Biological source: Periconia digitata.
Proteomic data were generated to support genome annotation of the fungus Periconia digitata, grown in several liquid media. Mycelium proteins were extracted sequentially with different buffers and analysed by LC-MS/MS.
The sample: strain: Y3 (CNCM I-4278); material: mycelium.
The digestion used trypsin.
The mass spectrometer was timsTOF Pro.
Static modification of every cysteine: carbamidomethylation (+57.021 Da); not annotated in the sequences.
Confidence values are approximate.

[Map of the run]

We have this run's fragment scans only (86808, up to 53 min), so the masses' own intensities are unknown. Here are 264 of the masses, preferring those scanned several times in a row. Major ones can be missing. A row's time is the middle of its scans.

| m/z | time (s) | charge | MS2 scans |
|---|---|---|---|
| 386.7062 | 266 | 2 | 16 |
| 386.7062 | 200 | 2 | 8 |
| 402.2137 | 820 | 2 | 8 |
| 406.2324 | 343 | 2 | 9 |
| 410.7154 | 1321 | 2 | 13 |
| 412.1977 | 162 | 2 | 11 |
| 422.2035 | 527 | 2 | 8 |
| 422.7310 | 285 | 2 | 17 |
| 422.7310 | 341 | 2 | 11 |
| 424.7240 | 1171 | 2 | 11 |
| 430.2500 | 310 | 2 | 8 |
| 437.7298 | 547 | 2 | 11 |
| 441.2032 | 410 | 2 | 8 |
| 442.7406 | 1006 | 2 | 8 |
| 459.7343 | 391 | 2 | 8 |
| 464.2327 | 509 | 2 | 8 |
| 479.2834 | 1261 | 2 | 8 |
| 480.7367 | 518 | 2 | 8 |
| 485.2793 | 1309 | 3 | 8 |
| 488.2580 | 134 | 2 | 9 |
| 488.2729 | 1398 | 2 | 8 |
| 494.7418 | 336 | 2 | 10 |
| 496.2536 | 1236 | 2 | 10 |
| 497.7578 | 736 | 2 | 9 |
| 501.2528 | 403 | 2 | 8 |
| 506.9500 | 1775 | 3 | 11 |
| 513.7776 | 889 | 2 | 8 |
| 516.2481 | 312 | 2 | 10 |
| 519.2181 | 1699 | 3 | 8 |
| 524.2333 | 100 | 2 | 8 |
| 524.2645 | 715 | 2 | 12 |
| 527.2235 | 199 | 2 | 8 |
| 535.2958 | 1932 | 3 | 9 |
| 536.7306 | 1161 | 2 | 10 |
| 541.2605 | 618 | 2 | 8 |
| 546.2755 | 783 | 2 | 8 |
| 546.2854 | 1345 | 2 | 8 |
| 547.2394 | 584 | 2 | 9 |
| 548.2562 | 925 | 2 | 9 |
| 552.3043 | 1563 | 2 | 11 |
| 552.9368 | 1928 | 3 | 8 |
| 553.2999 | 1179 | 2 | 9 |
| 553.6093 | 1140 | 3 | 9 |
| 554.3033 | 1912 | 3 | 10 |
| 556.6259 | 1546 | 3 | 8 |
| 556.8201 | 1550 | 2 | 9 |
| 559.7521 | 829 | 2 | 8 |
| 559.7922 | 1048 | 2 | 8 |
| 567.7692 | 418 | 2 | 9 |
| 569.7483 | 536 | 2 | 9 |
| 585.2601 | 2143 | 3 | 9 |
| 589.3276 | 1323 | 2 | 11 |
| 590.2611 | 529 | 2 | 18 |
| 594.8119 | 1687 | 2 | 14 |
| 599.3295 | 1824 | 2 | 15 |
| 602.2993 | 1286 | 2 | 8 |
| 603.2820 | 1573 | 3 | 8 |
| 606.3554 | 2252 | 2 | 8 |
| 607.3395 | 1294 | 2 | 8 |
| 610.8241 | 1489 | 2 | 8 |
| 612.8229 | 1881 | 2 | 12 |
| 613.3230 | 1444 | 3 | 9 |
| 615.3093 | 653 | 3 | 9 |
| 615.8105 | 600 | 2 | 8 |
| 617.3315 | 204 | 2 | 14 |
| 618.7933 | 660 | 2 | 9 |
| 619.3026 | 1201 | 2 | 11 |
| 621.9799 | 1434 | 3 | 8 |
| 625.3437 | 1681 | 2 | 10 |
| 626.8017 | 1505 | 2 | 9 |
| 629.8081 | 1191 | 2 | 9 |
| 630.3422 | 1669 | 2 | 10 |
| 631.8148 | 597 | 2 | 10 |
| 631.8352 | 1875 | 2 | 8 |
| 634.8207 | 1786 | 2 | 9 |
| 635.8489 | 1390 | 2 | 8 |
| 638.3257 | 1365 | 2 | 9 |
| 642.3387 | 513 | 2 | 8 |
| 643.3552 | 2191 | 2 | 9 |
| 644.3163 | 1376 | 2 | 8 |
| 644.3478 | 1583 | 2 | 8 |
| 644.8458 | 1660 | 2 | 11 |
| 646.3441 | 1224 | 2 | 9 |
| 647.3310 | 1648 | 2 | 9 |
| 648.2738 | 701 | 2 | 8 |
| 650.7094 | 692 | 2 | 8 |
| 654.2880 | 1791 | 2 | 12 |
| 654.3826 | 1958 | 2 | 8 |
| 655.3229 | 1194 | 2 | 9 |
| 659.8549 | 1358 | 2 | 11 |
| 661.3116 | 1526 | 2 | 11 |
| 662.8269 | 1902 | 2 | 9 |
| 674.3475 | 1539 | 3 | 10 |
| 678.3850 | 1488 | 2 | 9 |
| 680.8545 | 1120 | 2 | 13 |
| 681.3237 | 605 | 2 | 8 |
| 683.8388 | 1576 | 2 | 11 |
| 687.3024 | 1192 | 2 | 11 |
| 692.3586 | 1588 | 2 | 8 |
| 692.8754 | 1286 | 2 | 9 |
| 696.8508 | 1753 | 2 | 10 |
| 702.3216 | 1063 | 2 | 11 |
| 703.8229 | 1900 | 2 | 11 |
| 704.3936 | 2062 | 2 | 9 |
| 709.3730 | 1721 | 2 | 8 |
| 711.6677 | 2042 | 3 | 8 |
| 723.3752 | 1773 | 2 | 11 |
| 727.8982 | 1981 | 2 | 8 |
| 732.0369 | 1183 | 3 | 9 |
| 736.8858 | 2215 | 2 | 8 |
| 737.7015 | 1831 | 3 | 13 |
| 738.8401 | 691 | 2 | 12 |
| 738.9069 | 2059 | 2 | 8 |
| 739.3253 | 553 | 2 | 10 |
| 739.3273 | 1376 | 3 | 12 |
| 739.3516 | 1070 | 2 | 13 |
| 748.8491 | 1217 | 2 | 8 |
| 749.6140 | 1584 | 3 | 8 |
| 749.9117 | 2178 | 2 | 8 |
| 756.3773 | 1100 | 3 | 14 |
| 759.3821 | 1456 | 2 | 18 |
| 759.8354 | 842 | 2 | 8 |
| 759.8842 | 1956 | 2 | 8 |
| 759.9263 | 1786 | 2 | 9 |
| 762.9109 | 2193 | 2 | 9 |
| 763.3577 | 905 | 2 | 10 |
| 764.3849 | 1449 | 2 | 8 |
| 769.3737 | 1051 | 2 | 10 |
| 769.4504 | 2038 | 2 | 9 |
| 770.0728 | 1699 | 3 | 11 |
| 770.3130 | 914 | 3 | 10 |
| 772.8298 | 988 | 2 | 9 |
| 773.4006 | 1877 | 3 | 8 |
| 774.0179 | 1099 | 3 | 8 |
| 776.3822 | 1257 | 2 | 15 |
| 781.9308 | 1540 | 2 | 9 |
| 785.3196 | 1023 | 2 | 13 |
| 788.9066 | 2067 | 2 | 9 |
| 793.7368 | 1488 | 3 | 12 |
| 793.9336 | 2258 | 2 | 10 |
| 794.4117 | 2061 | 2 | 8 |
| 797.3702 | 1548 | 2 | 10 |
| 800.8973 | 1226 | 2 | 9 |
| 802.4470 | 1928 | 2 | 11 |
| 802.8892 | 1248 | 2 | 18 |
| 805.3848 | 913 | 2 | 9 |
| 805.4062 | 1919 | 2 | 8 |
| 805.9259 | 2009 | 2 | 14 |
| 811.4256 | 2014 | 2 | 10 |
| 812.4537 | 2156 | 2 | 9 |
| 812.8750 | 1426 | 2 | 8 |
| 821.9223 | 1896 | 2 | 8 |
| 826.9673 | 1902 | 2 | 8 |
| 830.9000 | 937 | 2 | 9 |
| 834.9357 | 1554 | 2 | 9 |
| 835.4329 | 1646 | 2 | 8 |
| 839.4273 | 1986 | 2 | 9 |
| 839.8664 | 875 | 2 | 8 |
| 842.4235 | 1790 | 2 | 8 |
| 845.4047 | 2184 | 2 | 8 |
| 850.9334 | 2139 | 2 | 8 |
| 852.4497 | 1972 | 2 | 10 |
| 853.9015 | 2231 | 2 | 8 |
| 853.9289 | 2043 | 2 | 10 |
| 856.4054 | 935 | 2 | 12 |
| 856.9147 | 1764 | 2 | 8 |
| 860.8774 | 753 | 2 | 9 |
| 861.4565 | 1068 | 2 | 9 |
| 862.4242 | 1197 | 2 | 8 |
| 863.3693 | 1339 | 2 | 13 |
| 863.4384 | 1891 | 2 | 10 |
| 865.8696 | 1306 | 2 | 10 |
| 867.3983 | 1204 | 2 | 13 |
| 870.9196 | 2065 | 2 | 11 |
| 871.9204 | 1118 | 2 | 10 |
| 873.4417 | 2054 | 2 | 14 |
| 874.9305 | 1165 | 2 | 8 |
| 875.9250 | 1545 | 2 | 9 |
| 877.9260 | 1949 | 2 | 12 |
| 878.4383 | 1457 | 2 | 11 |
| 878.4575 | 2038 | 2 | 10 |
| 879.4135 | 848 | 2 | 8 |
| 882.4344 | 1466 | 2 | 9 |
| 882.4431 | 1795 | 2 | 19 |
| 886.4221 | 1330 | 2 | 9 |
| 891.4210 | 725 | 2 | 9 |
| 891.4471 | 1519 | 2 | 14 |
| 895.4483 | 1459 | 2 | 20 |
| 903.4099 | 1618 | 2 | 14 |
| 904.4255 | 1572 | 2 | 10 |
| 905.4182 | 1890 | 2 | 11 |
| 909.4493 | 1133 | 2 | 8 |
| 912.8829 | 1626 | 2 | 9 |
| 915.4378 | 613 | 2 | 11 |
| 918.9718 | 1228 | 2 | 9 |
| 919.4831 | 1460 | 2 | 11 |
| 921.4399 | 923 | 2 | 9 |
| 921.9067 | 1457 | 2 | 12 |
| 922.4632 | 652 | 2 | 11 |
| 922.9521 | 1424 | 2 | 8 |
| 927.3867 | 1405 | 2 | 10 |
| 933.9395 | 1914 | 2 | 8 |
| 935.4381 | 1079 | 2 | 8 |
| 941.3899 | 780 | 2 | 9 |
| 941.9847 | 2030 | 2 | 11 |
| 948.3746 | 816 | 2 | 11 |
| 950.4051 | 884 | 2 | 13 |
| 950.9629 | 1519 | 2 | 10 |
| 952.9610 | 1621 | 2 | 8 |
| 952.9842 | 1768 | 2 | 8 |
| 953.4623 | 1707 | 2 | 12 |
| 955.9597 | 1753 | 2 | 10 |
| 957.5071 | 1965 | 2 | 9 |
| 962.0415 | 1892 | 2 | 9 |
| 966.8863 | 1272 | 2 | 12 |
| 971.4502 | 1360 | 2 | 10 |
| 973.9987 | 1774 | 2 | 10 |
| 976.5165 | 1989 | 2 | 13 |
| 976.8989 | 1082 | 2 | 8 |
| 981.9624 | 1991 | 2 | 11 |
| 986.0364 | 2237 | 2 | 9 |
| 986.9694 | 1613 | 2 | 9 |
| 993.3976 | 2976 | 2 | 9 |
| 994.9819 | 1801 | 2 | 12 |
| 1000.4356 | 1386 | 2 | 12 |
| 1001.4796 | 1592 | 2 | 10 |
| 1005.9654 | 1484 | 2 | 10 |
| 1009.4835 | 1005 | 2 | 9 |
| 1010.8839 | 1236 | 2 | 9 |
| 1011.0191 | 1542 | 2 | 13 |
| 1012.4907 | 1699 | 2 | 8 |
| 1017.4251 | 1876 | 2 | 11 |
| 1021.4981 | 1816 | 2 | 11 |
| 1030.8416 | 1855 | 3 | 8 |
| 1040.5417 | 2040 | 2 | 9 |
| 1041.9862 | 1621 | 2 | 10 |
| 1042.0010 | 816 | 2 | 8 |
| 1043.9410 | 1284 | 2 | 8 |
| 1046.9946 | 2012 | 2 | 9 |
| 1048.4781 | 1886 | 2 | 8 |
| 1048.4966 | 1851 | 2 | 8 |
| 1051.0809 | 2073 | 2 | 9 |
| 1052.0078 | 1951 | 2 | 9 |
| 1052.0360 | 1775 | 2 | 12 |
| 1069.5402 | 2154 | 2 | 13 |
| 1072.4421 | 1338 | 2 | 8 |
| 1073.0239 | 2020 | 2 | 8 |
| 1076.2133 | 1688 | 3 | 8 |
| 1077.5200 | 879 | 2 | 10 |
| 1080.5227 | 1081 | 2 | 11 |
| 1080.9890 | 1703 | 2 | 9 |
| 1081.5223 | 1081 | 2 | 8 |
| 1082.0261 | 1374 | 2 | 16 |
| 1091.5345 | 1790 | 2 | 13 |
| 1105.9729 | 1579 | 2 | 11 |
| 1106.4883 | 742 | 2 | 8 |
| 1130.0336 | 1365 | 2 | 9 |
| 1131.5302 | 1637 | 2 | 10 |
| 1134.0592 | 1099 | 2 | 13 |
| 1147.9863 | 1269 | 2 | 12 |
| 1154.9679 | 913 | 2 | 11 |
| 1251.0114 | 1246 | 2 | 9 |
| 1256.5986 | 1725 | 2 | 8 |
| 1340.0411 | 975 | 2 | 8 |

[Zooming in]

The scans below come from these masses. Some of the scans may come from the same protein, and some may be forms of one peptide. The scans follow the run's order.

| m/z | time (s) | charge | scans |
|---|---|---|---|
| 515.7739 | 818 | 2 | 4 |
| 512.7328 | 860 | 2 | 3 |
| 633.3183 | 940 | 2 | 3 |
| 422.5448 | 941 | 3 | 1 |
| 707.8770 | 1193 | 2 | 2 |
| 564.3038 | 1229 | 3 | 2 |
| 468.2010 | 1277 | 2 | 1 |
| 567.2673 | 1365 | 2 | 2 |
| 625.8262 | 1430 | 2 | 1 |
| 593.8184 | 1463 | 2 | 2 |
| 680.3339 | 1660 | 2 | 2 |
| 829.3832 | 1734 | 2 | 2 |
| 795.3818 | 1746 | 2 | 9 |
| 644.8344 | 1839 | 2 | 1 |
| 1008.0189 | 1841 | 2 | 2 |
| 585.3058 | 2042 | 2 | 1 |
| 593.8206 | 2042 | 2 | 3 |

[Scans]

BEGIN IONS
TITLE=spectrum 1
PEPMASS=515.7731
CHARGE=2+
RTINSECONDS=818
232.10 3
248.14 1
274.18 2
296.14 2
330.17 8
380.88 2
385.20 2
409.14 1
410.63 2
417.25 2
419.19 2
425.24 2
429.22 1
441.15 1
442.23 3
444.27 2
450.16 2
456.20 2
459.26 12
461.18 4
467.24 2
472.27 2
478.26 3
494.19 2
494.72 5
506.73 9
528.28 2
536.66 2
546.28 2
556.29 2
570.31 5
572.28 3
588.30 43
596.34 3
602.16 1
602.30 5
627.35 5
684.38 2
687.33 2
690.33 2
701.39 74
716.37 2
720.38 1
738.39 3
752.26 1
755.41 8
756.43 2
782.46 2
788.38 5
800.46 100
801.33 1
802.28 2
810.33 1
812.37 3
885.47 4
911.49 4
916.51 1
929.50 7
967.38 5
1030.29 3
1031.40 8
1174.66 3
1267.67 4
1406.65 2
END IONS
Likeliest peptide: TEVLEGQVR - confident
Peaks accounted for:
274.18 y2
330.17 b3
425.24 b4-H2O
459.26 y4
572.28 b5
588.30 y5
701.39 y6
800.46 y7
911.49 y8-H2O
929.50 y8

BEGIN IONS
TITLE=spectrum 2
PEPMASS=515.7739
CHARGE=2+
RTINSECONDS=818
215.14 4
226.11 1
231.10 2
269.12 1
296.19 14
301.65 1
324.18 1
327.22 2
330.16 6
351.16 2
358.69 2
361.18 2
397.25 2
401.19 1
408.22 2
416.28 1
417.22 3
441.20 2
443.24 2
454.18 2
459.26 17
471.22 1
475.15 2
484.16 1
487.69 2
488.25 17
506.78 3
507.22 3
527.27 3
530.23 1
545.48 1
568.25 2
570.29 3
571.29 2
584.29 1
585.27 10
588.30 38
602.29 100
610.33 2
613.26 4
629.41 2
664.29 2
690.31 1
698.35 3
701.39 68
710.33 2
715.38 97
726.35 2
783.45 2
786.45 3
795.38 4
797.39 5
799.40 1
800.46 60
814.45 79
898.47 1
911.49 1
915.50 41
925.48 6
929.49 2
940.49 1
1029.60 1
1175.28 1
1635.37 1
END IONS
The same precursor as scan 1 and at about the same time. The peaks in common include scan 1's b3, y4, y5, y6, y7 and y8.
Likeliest peptide: TEVLEGQVR - confident
Peaks accounted for:
330.16 b3
443.24 b4
459.26 y4
570.29 y5-H2O
588.30 y5
701.39 y6
800.46 y7
911.49 y8-H2O
929.49 y8

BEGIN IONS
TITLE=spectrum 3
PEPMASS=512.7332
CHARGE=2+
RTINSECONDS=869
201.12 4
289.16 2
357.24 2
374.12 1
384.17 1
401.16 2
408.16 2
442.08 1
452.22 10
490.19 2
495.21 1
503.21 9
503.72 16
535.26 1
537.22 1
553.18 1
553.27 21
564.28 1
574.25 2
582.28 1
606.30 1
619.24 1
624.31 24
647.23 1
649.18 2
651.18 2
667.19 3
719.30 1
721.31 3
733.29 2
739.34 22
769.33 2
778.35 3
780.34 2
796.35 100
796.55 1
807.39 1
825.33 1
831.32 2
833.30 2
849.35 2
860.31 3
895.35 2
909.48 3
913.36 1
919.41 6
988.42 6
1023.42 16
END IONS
Likeliest peptide: DLGDATYGGR - confident
Peaks accounted for:
201.12 a2
289.16 y3
401.16 b4
452.22 y4
503.72 parent-H2O^2
535.26 y5-H2O
553.27 y5
606.30 y6-H2O
624.31 y6
721.31 y7-H2O
739.34 y7
778.35 y8-H2O
796.35 y8

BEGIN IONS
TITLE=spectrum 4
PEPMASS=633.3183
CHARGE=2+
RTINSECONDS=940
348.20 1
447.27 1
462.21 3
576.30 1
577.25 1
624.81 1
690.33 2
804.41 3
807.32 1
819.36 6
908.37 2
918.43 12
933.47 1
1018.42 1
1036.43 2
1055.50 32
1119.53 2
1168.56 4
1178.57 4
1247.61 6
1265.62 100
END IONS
Likeliest peptide: PIHVELDEGEK - confident
Peaks accounted for:
348.20 b3
447.27 b4
462.21 y4
576.30 b5
577.25 y5
624.81 parent-NH3^2
690.33 y6
804.41 b7
819.36 y7
918.43 y8
933.47 b8
1055.50 y9
1119.53 b10
1168.56 y10
1265.62 parent

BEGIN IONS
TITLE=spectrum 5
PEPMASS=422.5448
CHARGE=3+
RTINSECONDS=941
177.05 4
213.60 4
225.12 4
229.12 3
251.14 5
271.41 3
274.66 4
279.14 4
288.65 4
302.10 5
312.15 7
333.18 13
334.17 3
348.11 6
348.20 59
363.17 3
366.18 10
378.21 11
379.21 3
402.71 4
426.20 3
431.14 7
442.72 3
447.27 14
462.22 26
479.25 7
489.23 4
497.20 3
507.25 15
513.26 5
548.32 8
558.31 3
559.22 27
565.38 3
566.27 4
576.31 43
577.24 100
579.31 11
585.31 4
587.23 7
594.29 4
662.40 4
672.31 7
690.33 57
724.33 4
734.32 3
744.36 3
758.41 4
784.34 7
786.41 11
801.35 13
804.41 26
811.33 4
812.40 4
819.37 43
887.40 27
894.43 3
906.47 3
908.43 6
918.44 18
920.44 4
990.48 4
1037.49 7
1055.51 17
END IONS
Same neutral mass as scan 4, at another charge and at about the same time. The peaks in common include that scan's b5, b7, y4, y5, y6, y7, y8 and y9.
Likeliest peptide: PIHVELDEGEK - confident
Peaks accounted for:
333.18 y3
348.20 b3
402.71 b7^2
431.14 internal DEGE
447.27 b4
462.22 y4
479.25 internal IHVE
576.31 b5
577.24 y5
672.31 y6-H2O
690.33 y6
786.41 b7-H2O
801.35 y7-H2O
804.41 b7
819.37 y7
918.44 y8
990.48 b9
1037.49 y9-H2O
1055.51 y9

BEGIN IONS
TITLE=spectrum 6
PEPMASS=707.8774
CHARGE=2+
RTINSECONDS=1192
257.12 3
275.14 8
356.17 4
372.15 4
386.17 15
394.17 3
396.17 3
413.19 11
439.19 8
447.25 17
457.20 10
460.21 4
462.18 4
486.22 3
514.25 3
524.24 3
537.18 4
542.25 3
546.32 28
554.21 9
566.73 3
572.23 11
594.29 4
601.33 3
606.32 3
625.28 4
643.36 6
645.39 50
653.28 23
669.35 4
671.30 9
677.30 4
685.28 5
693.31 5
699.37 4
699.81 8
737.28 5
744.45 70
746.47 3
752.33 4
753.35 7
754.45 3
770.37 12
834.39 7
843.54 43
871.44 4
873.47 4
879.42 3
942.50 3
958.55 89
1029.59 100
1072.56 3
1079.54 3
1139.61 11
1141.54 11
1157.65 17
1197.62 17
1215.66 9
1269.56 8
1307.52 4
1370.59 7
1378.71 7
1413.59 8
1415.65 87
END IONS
Likeliest peptide: EAGQADVVVVTAGAK - confident
Peaks accounted for:
257.12 internal AGQ
386.17 b4
439.19 b5-H2O
447.25 y5
457.20 b5
546.32 y6
554.21 b6-H2O
572.23 b6
643.36 y14^2
645.39 y7
653.28 b7-H2O
671.30 b7
699.37 parent-NH3^2
744.45 y8
753.35 b8-NH3
770.37 b8
843.54 y9
958.55 y10
1029.59 y11
1157.65 y12
1197.62 b13

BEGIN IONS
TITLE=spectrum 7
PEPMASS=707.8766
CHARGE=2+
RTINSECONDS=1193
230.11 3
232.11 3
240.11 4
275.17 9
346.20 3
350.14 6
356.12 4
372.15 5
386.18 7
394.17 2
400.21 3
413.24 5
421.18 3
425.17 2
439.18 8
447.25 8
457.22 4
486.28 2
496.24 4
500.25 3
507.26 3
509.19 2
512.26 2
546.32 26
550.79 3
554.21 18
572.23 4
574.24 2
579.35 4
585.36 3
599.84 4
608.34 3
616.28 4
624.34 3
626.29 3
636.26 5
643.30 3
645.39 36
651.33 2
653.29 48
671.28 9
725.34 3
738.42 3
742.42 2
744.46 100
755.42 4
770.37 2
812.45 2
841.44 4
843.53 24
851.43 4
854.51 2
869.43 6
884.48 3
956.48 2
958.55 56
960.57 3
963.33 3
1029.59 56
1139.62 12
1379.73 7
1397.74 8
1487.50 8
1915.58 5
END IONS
The same precursor as scan 6 and at about the same time. Recurring here: scan 6's b8, y5, y6, y7, y8, y9, y10 and y11.
Likeliest peptide: EAGQADVVVVTAGAK - confident
Peaks accounted for:
230.11 a3
275.17 y3
346.20 y4
372.15 internal GQAD
413.24 internal DVVV
439.18 b5-H2O
447.25 y5
546.32 y6
554.21 b6-H2O
572.23 b6
643.30 a7
645.39 y7
653.29 b7-H2O
671.28 b7
744.46 y8
770.37 b8
841.44 a9
843.53 y9
851.43 b9-H2O
869.43 b9
958.55 y10
1029.59 y11
1139.62 y12-H2O

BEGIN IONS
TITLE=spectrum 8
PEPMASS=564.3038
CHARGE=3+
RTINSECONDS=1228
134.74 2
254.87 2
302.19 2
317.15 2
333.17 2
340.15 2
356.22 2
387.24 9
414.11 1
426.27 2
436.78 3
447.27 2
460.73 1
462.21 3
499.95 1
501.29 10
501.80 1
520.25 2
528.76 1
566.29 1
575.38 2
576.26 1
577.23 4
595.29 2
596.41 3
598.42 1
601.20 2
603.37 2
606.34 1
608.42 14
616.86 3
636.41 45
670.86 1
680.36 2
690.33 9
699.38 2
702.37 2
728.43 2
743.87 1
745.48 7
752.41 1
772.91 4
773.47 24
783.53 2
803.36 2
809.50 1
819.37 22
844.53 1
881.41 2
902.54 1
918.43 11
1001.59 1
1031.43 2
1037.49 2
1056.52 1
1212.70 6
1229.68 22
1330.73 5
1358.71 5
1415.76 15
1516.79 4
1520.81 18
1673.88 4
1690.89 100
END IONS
Against scan 4, this peptide measures about 425.27 Da heavier. The peaks in common include scan 4's y4, y6, y7 and y8. Moved by the same mass: that scan's b3 to 773.47 (b7 here), b5 to 1001.59 (b9 here), b7 to 1229.68 (b11 here), b8 to 1358.71 (b12 here).
Likeliest peptide: GIVRPIHVELDEGEK - confident
Peaks accounted for:
333.17 y3
387.24 b7^2
426.27 b4
436.78 b8^2
447.27 internal PIHV
462.21 y4
501.29 b9^2
577.23 y5
606.34 b11-H2O^2
608.42 a6
636.41 b6
670.86 b12-H2O^2
690.33 y6
699.38 b13-H2O^2
702.37 y12-H2O^2
745.48 a7
772.91 b14^2
773.47 b7
819.37 y7
918.43 y8
1001.59 b9
1037.49 y9-H2O
1229.68 b11
1330.73 a12
1358.71 b12
1415.76 b13
1520.81 y13
1690.89 parent

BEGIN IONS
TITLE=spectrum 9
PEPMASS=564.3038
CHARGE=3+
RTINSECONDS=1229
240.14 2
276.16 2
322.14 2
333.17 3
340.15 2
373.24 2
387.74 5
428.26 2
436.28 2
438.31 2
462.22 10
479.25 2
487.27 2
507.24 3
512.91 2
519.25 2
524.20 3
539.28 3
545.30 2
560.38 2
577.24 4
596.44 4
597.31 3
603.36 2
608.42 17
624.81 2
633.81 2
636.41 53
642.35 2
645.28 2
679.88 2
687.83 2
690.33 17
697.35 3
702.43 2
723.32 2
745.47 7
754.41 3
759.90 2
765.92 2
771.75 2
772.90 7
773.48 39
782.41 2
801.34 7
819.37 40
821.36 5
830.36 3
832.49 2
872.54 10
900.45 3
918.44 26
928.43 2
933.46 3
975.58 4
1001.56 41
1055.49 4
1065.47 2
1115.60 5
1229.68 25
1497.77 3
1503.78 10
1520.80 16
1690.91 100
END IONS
The same precursor as scan 8 and at about the same time. Recurring here: scan 8's b14^2, y3, y4, y5, y6, y7, y8 and y13.
Likeliest peptide: GIVRPIHVELDEGEK - confident
Peaks accounted for:
333.17 y3
428.26 b8-NH3^2
462.22 y4
519.25 y9-H2O^2
545.30 y14^3
577.24 y5
608.42 a6
624.81 y11-NH3^2
636.41 b6
679.88 b12^2
690.33 y6
772.90 b14^2
773.48 b7
801.34 y7-H2O
819.37 y7
872.54 b8
900.45 y8-H2O
918.44 y8
1055.49 y9
1229.68 b11
1503.78 y13-NH3
1520.80 y13
1690.91 parent

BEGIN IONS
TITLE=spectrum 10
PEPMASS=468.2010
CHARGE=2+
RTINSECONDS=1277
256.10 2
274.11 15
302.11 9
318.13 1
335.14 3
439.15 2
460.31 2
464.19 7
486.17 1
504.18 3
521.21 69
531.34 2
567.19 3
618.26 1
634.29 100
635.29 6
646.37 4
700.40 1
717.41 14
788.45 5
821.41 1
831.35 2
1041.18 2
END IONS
Likeliest peptide: DWLGECR - confident
Peaks accounted for:
274.11 a2
302.11 b2
335.14 y2
464.19 y3
504.18 y4-NH3
521.21 y4
634.29 y5
Probable second peptide in the scan: FAADAVTLK (2+, m/z 468.26): y4 460.31, y5 531.34, y6 646.37, y7 717.41, y8 788.45

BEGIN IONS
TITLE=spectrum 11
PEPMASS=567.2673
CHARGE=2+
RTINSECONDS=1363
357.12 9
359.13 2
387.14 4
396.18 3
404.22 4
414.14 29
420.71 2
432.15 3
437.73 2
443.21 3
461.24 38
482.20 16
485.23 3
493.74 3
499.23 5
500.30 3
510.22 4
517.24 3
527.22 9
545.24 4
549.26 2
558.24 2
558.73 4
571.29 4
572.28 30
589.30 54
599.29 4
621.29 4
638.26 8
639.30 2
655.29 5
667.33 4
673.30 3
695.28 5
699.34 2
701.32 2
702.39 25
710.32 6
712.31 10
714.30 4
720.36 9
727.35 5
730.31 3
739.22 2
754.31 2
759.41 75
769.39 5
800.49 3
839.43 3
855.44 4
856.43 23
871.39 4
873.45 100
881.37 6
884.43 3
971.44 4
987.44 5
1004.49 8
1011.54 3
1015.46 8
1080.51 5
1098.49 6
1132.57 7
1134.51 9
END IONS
Likeliest peptide: EMNGLQGWAK - confident
Peaks accounted for:
357.12 b3-H2O
404.22 y3
414.14 b4-H2O
432.15 b4
461.24 y4
517.24 a5
527.22 b5-H2O
545.24 b5
572.28 y5-NH3
589.30 y5
655.29 b6-H2O
673.30 b6
702.39 y6
712.31 b7-H2O
730.31 b7
759.41 y7
856.43 y8-NH3
873.45 y8
987.44 b9
1004.49 y9

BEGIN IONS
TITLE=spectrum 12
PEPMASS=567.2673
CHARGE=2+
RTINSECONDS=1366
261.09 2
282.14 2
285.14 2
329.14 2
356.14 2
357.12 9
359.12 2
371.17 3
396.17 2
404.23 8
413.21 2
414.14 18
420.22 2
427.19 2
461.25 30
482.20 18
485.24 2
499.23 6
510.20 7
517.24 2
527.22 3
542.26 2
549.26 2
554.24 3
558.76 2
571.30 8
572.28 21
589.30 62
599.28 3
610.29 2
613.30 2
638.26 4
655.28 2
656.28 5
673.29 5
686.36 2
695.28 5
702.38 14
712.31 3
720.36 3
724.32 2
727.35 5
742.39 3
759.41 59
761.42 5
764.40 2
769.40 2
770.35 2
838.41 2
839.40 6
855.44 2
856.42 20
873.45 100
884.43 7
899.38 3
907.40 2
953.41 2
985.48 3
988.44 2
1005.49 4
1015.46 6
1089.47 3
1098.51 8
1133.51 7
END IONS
The same precursor as scan 11 and at about the same time. Shared peaks include that scan's b6, y3, y4, y5, y6, y7 and y8.
Likeliest peptide: EMNGLQGWAK - confident
Peaks accounted for:
261.09 b2
357.12 b3-H2O
404.23 y3
414.14 b4-H2O
461.25 y4
485.24 internal LQGW
527.22 b5-H2O
558.76 parent-NH3^2
572.28 y5-NH3
589.30 y5
655.28 b6-H2O
673.29 b6
702.38 y6
712.31 b7-H2O
742.39 y7-NH3
759.41 y7
856.42 y8-NH3
873.45 y8

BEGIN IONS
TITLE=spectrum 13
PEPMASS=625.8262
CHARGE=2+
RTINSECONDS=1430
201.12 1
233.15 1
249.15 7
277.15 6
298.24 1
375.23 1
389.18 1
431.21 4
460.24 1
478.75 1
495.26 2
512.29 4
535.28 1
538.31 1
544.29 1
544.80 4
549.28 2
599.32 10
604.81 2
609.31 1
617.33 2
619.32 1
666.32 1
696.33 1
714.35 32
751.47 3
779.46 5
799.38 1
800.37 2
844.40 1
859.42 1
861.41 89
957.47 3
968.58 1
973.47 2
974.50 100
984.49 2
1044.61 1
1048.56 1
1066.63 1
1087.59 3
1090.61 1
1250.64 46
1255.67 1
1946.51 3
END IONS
Likeliest peptide: YILFDSHTVR - confident
Peaks accounted for:
201.12 internal TV
249.15 a2
277.15 b2
375.23 y3
431.21 y7^2
478.75 y8-H2O^2
495.26 y4-NH3
512.29 y4
535.28 y9-H2O^2
599.32 y5
696.33 y6-H2O
714.35 y6
844.40 y7-NH3
861.41 y7
957.47 y8-NH3
974.50 y8
1087.59 y9
1250.64 parent

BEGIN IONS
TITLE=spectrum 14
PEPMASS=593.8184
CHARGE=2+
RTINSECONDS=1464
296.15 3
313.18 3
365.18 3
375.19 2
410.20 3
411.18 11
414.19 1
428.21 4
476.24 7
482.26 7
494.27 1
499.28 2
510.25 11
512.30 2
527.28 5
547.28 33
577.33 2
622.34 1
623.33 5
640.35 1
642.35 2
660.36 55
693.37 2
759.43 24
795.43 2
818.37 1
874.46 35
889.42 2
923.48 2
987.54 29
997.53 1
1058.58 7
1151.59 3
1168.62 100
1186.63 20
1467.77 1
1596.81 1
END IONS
Likeliest peptide: QALDVIATEAR - confident
Peaks accounted for:
296.15 b3-NH3
313.18 b3
375.19 y3
410.20 b4-H2O
411.18 b4-NH3
428.21 b4
476.24 y4
494.27 y9^2
510.25 b5-NH3
527.28 b5
547.28 y5
622.34 b6-H2O
623.33 b6-NH3
640.35 b6
642.35 y6-H2O
660.36 y6
759.43 y7
874.46 y8
923.48 b9-H2O
987.54 y9
1058.58 y10
1186.63 parent

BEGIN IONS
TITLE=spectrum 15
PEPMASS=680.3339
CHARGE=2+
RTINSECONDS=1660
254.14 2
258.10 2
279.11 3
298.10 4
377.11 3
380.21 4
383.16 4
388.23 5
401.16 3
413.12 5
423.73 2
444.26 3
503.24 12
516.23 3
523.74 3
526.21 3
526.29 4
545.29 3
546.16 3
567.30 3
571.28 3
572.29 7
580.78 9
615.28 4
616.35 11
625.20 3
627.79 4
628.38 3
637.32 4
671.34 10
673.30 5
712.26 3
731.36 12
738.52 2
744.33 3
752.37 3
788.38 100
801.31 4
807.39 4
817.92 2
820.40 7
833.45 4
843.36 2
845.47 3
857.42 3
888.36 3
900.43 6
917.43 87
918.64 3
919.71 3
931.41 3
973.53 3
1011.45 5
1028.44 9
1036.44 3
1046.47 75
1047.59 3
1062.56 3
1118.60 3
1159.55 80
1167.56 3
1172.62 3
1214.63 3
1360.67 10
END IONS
Likeliest peptide: SLLEEGDLDAAAR - confident
Peaks accounted for:
388.23 y4
523.74 y10^2
571.28 y11-H2O^2
572.29 b5
616.35 y6
671.34 parent-H2O^2
731.36 y7
744.33 b7
788.38 y8
857.42 b8
917.43 y9
1046.47 y10
1159.55 y11
1167.56 b12-H2O

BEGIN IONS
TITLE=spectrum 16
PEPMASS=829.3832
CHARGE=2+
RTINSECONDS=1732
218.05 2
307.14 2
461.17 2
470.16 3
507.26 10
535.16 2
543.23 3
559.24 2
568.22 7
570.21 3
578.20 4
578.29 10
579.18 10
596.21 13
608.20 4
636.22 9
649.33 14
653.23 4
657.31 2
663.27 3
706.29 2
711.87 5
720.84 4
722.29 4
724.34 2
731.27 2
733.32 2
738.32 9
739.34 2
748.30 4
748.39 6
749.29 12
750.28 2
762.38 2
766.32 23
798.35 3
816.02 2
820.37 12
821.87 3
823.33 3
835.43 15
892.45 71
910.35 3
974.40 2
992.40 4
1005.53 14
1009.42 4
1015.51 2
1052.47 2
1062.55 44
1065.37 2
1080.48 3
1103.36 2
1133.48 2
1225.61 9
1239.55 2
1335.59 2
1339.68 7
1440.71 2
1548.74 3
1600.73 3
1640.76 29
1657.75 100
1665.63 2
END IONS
Likeliest peptide: GCTNYGIGSVAASLCK - confident
Peaks accounted for:
307.14 y2
507.26 y4
568.22 a5
578.20 b5-H2O
578.29 y5
579.18 b5-NH3
596.21 b5
649.33 y6
653.23 b6
720.84 y14^2
738.32 a7
748.30 b7-H2O
748.39 y7
749.29 b7-NH3
766.32 b7
820.37 parent-H2O^2
823.33 b8
835.43 y8
892.45 y9
910.35 b9
992.40 b10-NH3
1005.53 y10
1009.42 b10
1052.47 a11
1062.55 y11
1080.48 b11
1133.48 b12-H2O
1225.61 y12
1339.68 y13
1440.71 y14
1600.73 y15
1657.75 parent

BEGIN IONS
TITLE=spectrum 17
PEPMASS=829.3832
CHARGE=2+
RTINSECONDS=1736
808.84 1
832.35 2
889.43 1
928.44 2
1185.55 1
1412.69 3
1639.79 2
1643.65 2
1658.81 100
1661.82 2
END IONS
Likeliest peptide: GCTNYGIGSVAASLCK - possible
Peaks accounted for: -

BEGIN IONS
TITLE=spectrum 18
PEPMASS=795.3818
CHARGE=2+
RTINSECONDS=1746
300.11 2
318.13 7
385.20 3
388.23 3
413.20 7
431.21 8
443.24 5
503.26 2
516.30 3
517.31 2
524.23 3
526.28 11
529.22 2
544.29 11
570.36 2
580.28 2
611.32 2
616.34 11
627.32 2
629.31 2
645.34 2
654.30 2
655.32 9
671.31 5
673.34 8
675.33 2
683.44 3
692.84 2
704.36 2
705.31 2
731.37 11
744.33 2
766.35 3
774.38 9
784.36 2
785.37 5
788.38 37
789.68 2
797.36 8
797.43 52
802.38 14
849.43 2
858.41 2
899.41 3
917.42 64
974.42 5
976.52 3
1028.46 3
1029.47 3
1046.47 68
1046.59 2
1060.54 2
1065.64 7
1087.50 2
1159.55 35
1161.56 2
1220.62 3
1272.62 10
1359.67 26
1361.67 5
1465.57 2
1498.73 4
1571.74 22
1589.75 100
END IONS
Compared with scan 15, this peptide measures about 230.10 Da heavier. Shared peaks include scan 15's y4, y6, y7, y8, y9, y10 and y11. Shifted by that mass: that scan's b5 to 802.38 (b7 here), b7 to 974.42 (b9 here), b8 to 1087.50 (b10 here).
Likeliest peptide: TESLLEEGDLDAAAR - confident
Peaks accounted for:
300.11 b3-H2O
318.13 b3
388.23 y4
413.20 b4-H2O
431.21 b4
443.24 internal ESLL
503.26 y5
516.30 a5
526.28 b5-H2O
544.29 b5
580.28 y11^2
616.34 y6
645.34 a6
655.32 b6-H2O
673.34 b6
731.37 y7
784.36 b7-H2O
788.38 y8
802.38 b7
899.41 y9-H2O
917.42 y9
974.42 b9
1028.46 y10-H2O
1029.47 y10-H2O M+1
1046.47 y10
1087.50 b10
1159.55 y11
1359.67 y13
1589.75 parent

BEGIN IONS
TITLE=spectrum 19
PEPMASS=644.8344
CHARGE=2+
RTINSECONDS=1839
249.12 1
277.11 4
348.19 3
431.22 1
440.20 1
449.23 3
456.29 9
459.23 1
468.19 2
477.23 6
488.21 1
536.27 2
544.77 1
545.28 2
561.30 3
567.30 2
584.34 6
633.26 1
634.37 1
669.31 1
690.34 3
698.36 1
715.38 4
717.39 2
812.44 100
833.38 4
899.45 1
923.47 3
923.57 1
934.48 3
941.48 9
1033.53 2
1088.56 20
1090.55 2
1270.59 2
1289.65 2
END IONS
Likeliest peptide: SIFEPMQPIAR - confident
Peaks accounted for:
277.11 internal FE
348.19 b3
456.29 y4
459.23 b4-H2O
477.23 b4
536.27 y9-NH3^2
544.77 y9^2
584.34 y5
698.36 y6-NH3
715.38 y6
812.44 y7
833.38 b7
923.47 y8-H2O
941.48 y8
1088.56 y9

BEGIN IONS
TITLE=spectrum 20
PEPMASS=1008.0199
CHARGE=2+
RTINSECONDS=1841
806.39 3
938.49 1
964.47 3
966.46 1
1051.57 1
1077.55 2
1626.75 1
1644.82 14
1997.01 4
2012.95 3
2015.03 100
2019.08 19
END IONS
Likeliest peptide: LSGLPENQVLGTGTSLDSAR - possible
Peaks accounted for:
806.39 y8
938.49 b9
964.47 y10
1051.57 b10
1077.55 y11
1644.82 y16
2015.03 parent

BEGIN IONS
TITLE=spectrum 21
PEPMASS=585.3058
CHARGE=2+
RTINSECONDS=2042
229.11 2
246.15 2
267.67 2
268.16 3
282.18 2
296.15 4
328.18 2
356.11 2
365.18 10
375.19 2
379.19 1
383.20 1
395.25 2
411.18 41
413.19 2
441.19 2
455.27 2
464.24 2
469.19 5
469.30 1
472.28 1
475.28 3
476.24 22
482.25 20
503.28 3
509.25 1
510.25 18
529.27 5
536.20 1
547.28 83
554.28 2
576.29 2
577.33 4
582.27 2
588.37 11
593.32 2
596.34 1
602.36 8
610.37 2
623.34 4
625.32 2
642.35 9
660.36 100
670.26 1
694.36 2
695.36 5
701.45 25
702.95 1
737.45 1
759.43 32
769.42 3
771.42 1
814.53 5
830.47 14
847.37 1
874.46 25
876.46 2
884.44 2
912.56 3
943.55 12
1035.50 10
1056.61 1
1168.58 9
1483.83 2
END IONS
Against scan 14, this peptide measures about 17.03 Da lighter. The peaks in common include scan 14's y3, y4, y5, y6, y7 and y8. Shifted by that mass: that scan's b3 to 296.15, b4 to 411.18, b5 to 510.25, b6 to 623.34.
Likeliest peptide: [-17.0265]-QALDVIATEAR - confident
Peaks accounted for:
229.11 internal LD
246.15 y2
268.16 a3
296.15 b3
328.18 internal LDV
375.19 y3
411.18 b4
476.24 y4
482.25 a5
510.25 b5
529.27 y5-H2O
547.28 y5
576.29 parent-H2O^2
623.34 b6
642.35 y6-H2O
660.36 y6
694.36 b7
759.43 y7
874.46 y8

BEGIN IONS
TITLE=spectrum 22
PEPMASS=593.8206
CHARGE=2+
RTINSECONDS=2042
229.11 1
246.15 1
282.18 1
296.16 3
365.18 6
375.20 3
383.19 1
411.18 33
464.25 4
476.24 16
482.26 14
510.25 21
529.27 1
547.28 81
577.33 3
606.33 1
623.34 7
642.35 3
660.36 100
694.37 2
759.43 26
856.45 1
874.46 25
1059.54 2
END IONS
The same precursor as scan 14, but 10 min later. Shared peaks include that scan's y3, y4, y5, y6, y7 and y8.
Likeliest peptide: QALDVIATEAR - confident
Peaks accounted for:
246.15 y2
296.16 b3-NH3
375.20 y3
411.18 b4-NH3
476.24 y4
510.25 b5-NH3
529.27 y5-H2O
547.28 y5
623.34 b6-NH3
642.35 y6-H2O
660.36 y6
694.37 b7-NH3
759.43 y7
856.45 y8-H2O
874.46 y8

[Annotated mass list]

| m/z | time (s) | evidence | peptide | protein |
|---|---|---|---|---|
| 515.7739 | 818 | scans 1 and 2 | TEVLEGQVR | L-lactate dehydrogenase (A0A9W4XV83) |
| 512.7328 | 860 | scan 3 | DLGDATYGGR | L-lactate dehydrogenase (A0A9W4XV83) |
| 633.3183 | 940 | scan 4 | PIHVELDEGEK | L-lactate dehydrogenase (A0A9W4XV83) |
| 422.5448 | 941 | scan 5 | PIHVELDEGEK | L-lactate dehydrogenase (A0A9W4XV83) |
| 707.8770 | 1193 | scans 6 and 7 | EAGQADVVVVTAGAK | L-lactate dehydrogenase (A0A9W4XV83) |
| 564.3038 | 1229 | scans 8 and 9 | GIVRPIHVELDEGEK | L-lactate dehydrogenase (A0A9W4XV83) |
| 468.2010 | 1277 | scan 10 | DWLGECR | MICOS complex subunit MIC60 (A0A9W4UI49) |
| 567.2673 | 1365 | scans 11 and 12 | EMNGLQGWAK | MICOS complex subunit MIC60 (A0A9W4UI49) |
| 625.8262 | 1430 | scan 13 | YILFDSHTVR | L-lactate dehydrogenase (A0A9W4XV83) |
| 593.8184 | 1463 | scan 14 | QALDVIATEAR | MICOS complex subunit MIC60 (A0A9W4UI49) |
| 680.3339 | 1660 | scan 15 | SLLEEGDLDAAAR | MICOS complex subunit MIC60 (A0A9W4UI49) |
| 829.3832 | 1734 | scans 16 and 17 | GCTNYGIGSVAASLCK | L-lactate dehydrogenase (A0A9W4XV83) |
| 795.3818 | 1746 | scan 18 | TESLLEEGDLDAAAR | MICOS complex subunit MIC60 (A0A9W4UI49) |
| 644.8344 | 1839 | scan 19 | SIFEPMQPIAR | L-lactate dehydrogenase (A0A9W4XV83) |
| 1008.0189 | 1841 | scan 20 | LSGLPENQVLGTGTSLDSAR (uncertain) | L-lactate dehydrogenase (A0A9W4XV83), if the peptide is right |
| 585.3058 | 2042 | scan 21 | [-17.0265]-QALDVIATEAR | MICOS complex subunit MIC60 (A0A9W4UI49) |
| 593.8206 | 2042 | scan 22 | QALDVIATEAR | MICOS complex subunit MIC60 (A0A9W4UI49) |

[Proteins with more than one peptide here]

- Scans 1, 2, 3, 4, 5, 6, 7, 8, 9, 13, 16 and 19: 8 peptides of L-lactate dehydrogenase (PDIGIT_LOCUS15176, A0A9W4XV83). These scans cover residues 46-64, 76-90, 110-120, 235-260 and 283-297 of its 318 residues. Scans 17 and 20 may belong here too.
- Scans 10, 11, 12, 14, 15, 18, 21 and 22: 5 peptides of MICOS complex subunit MIC60 (PDIGIT_LOCUS9221, A0A9W4UI49). These scans cover residues 220-244, 249-255 and 262-272 of its 279 residues.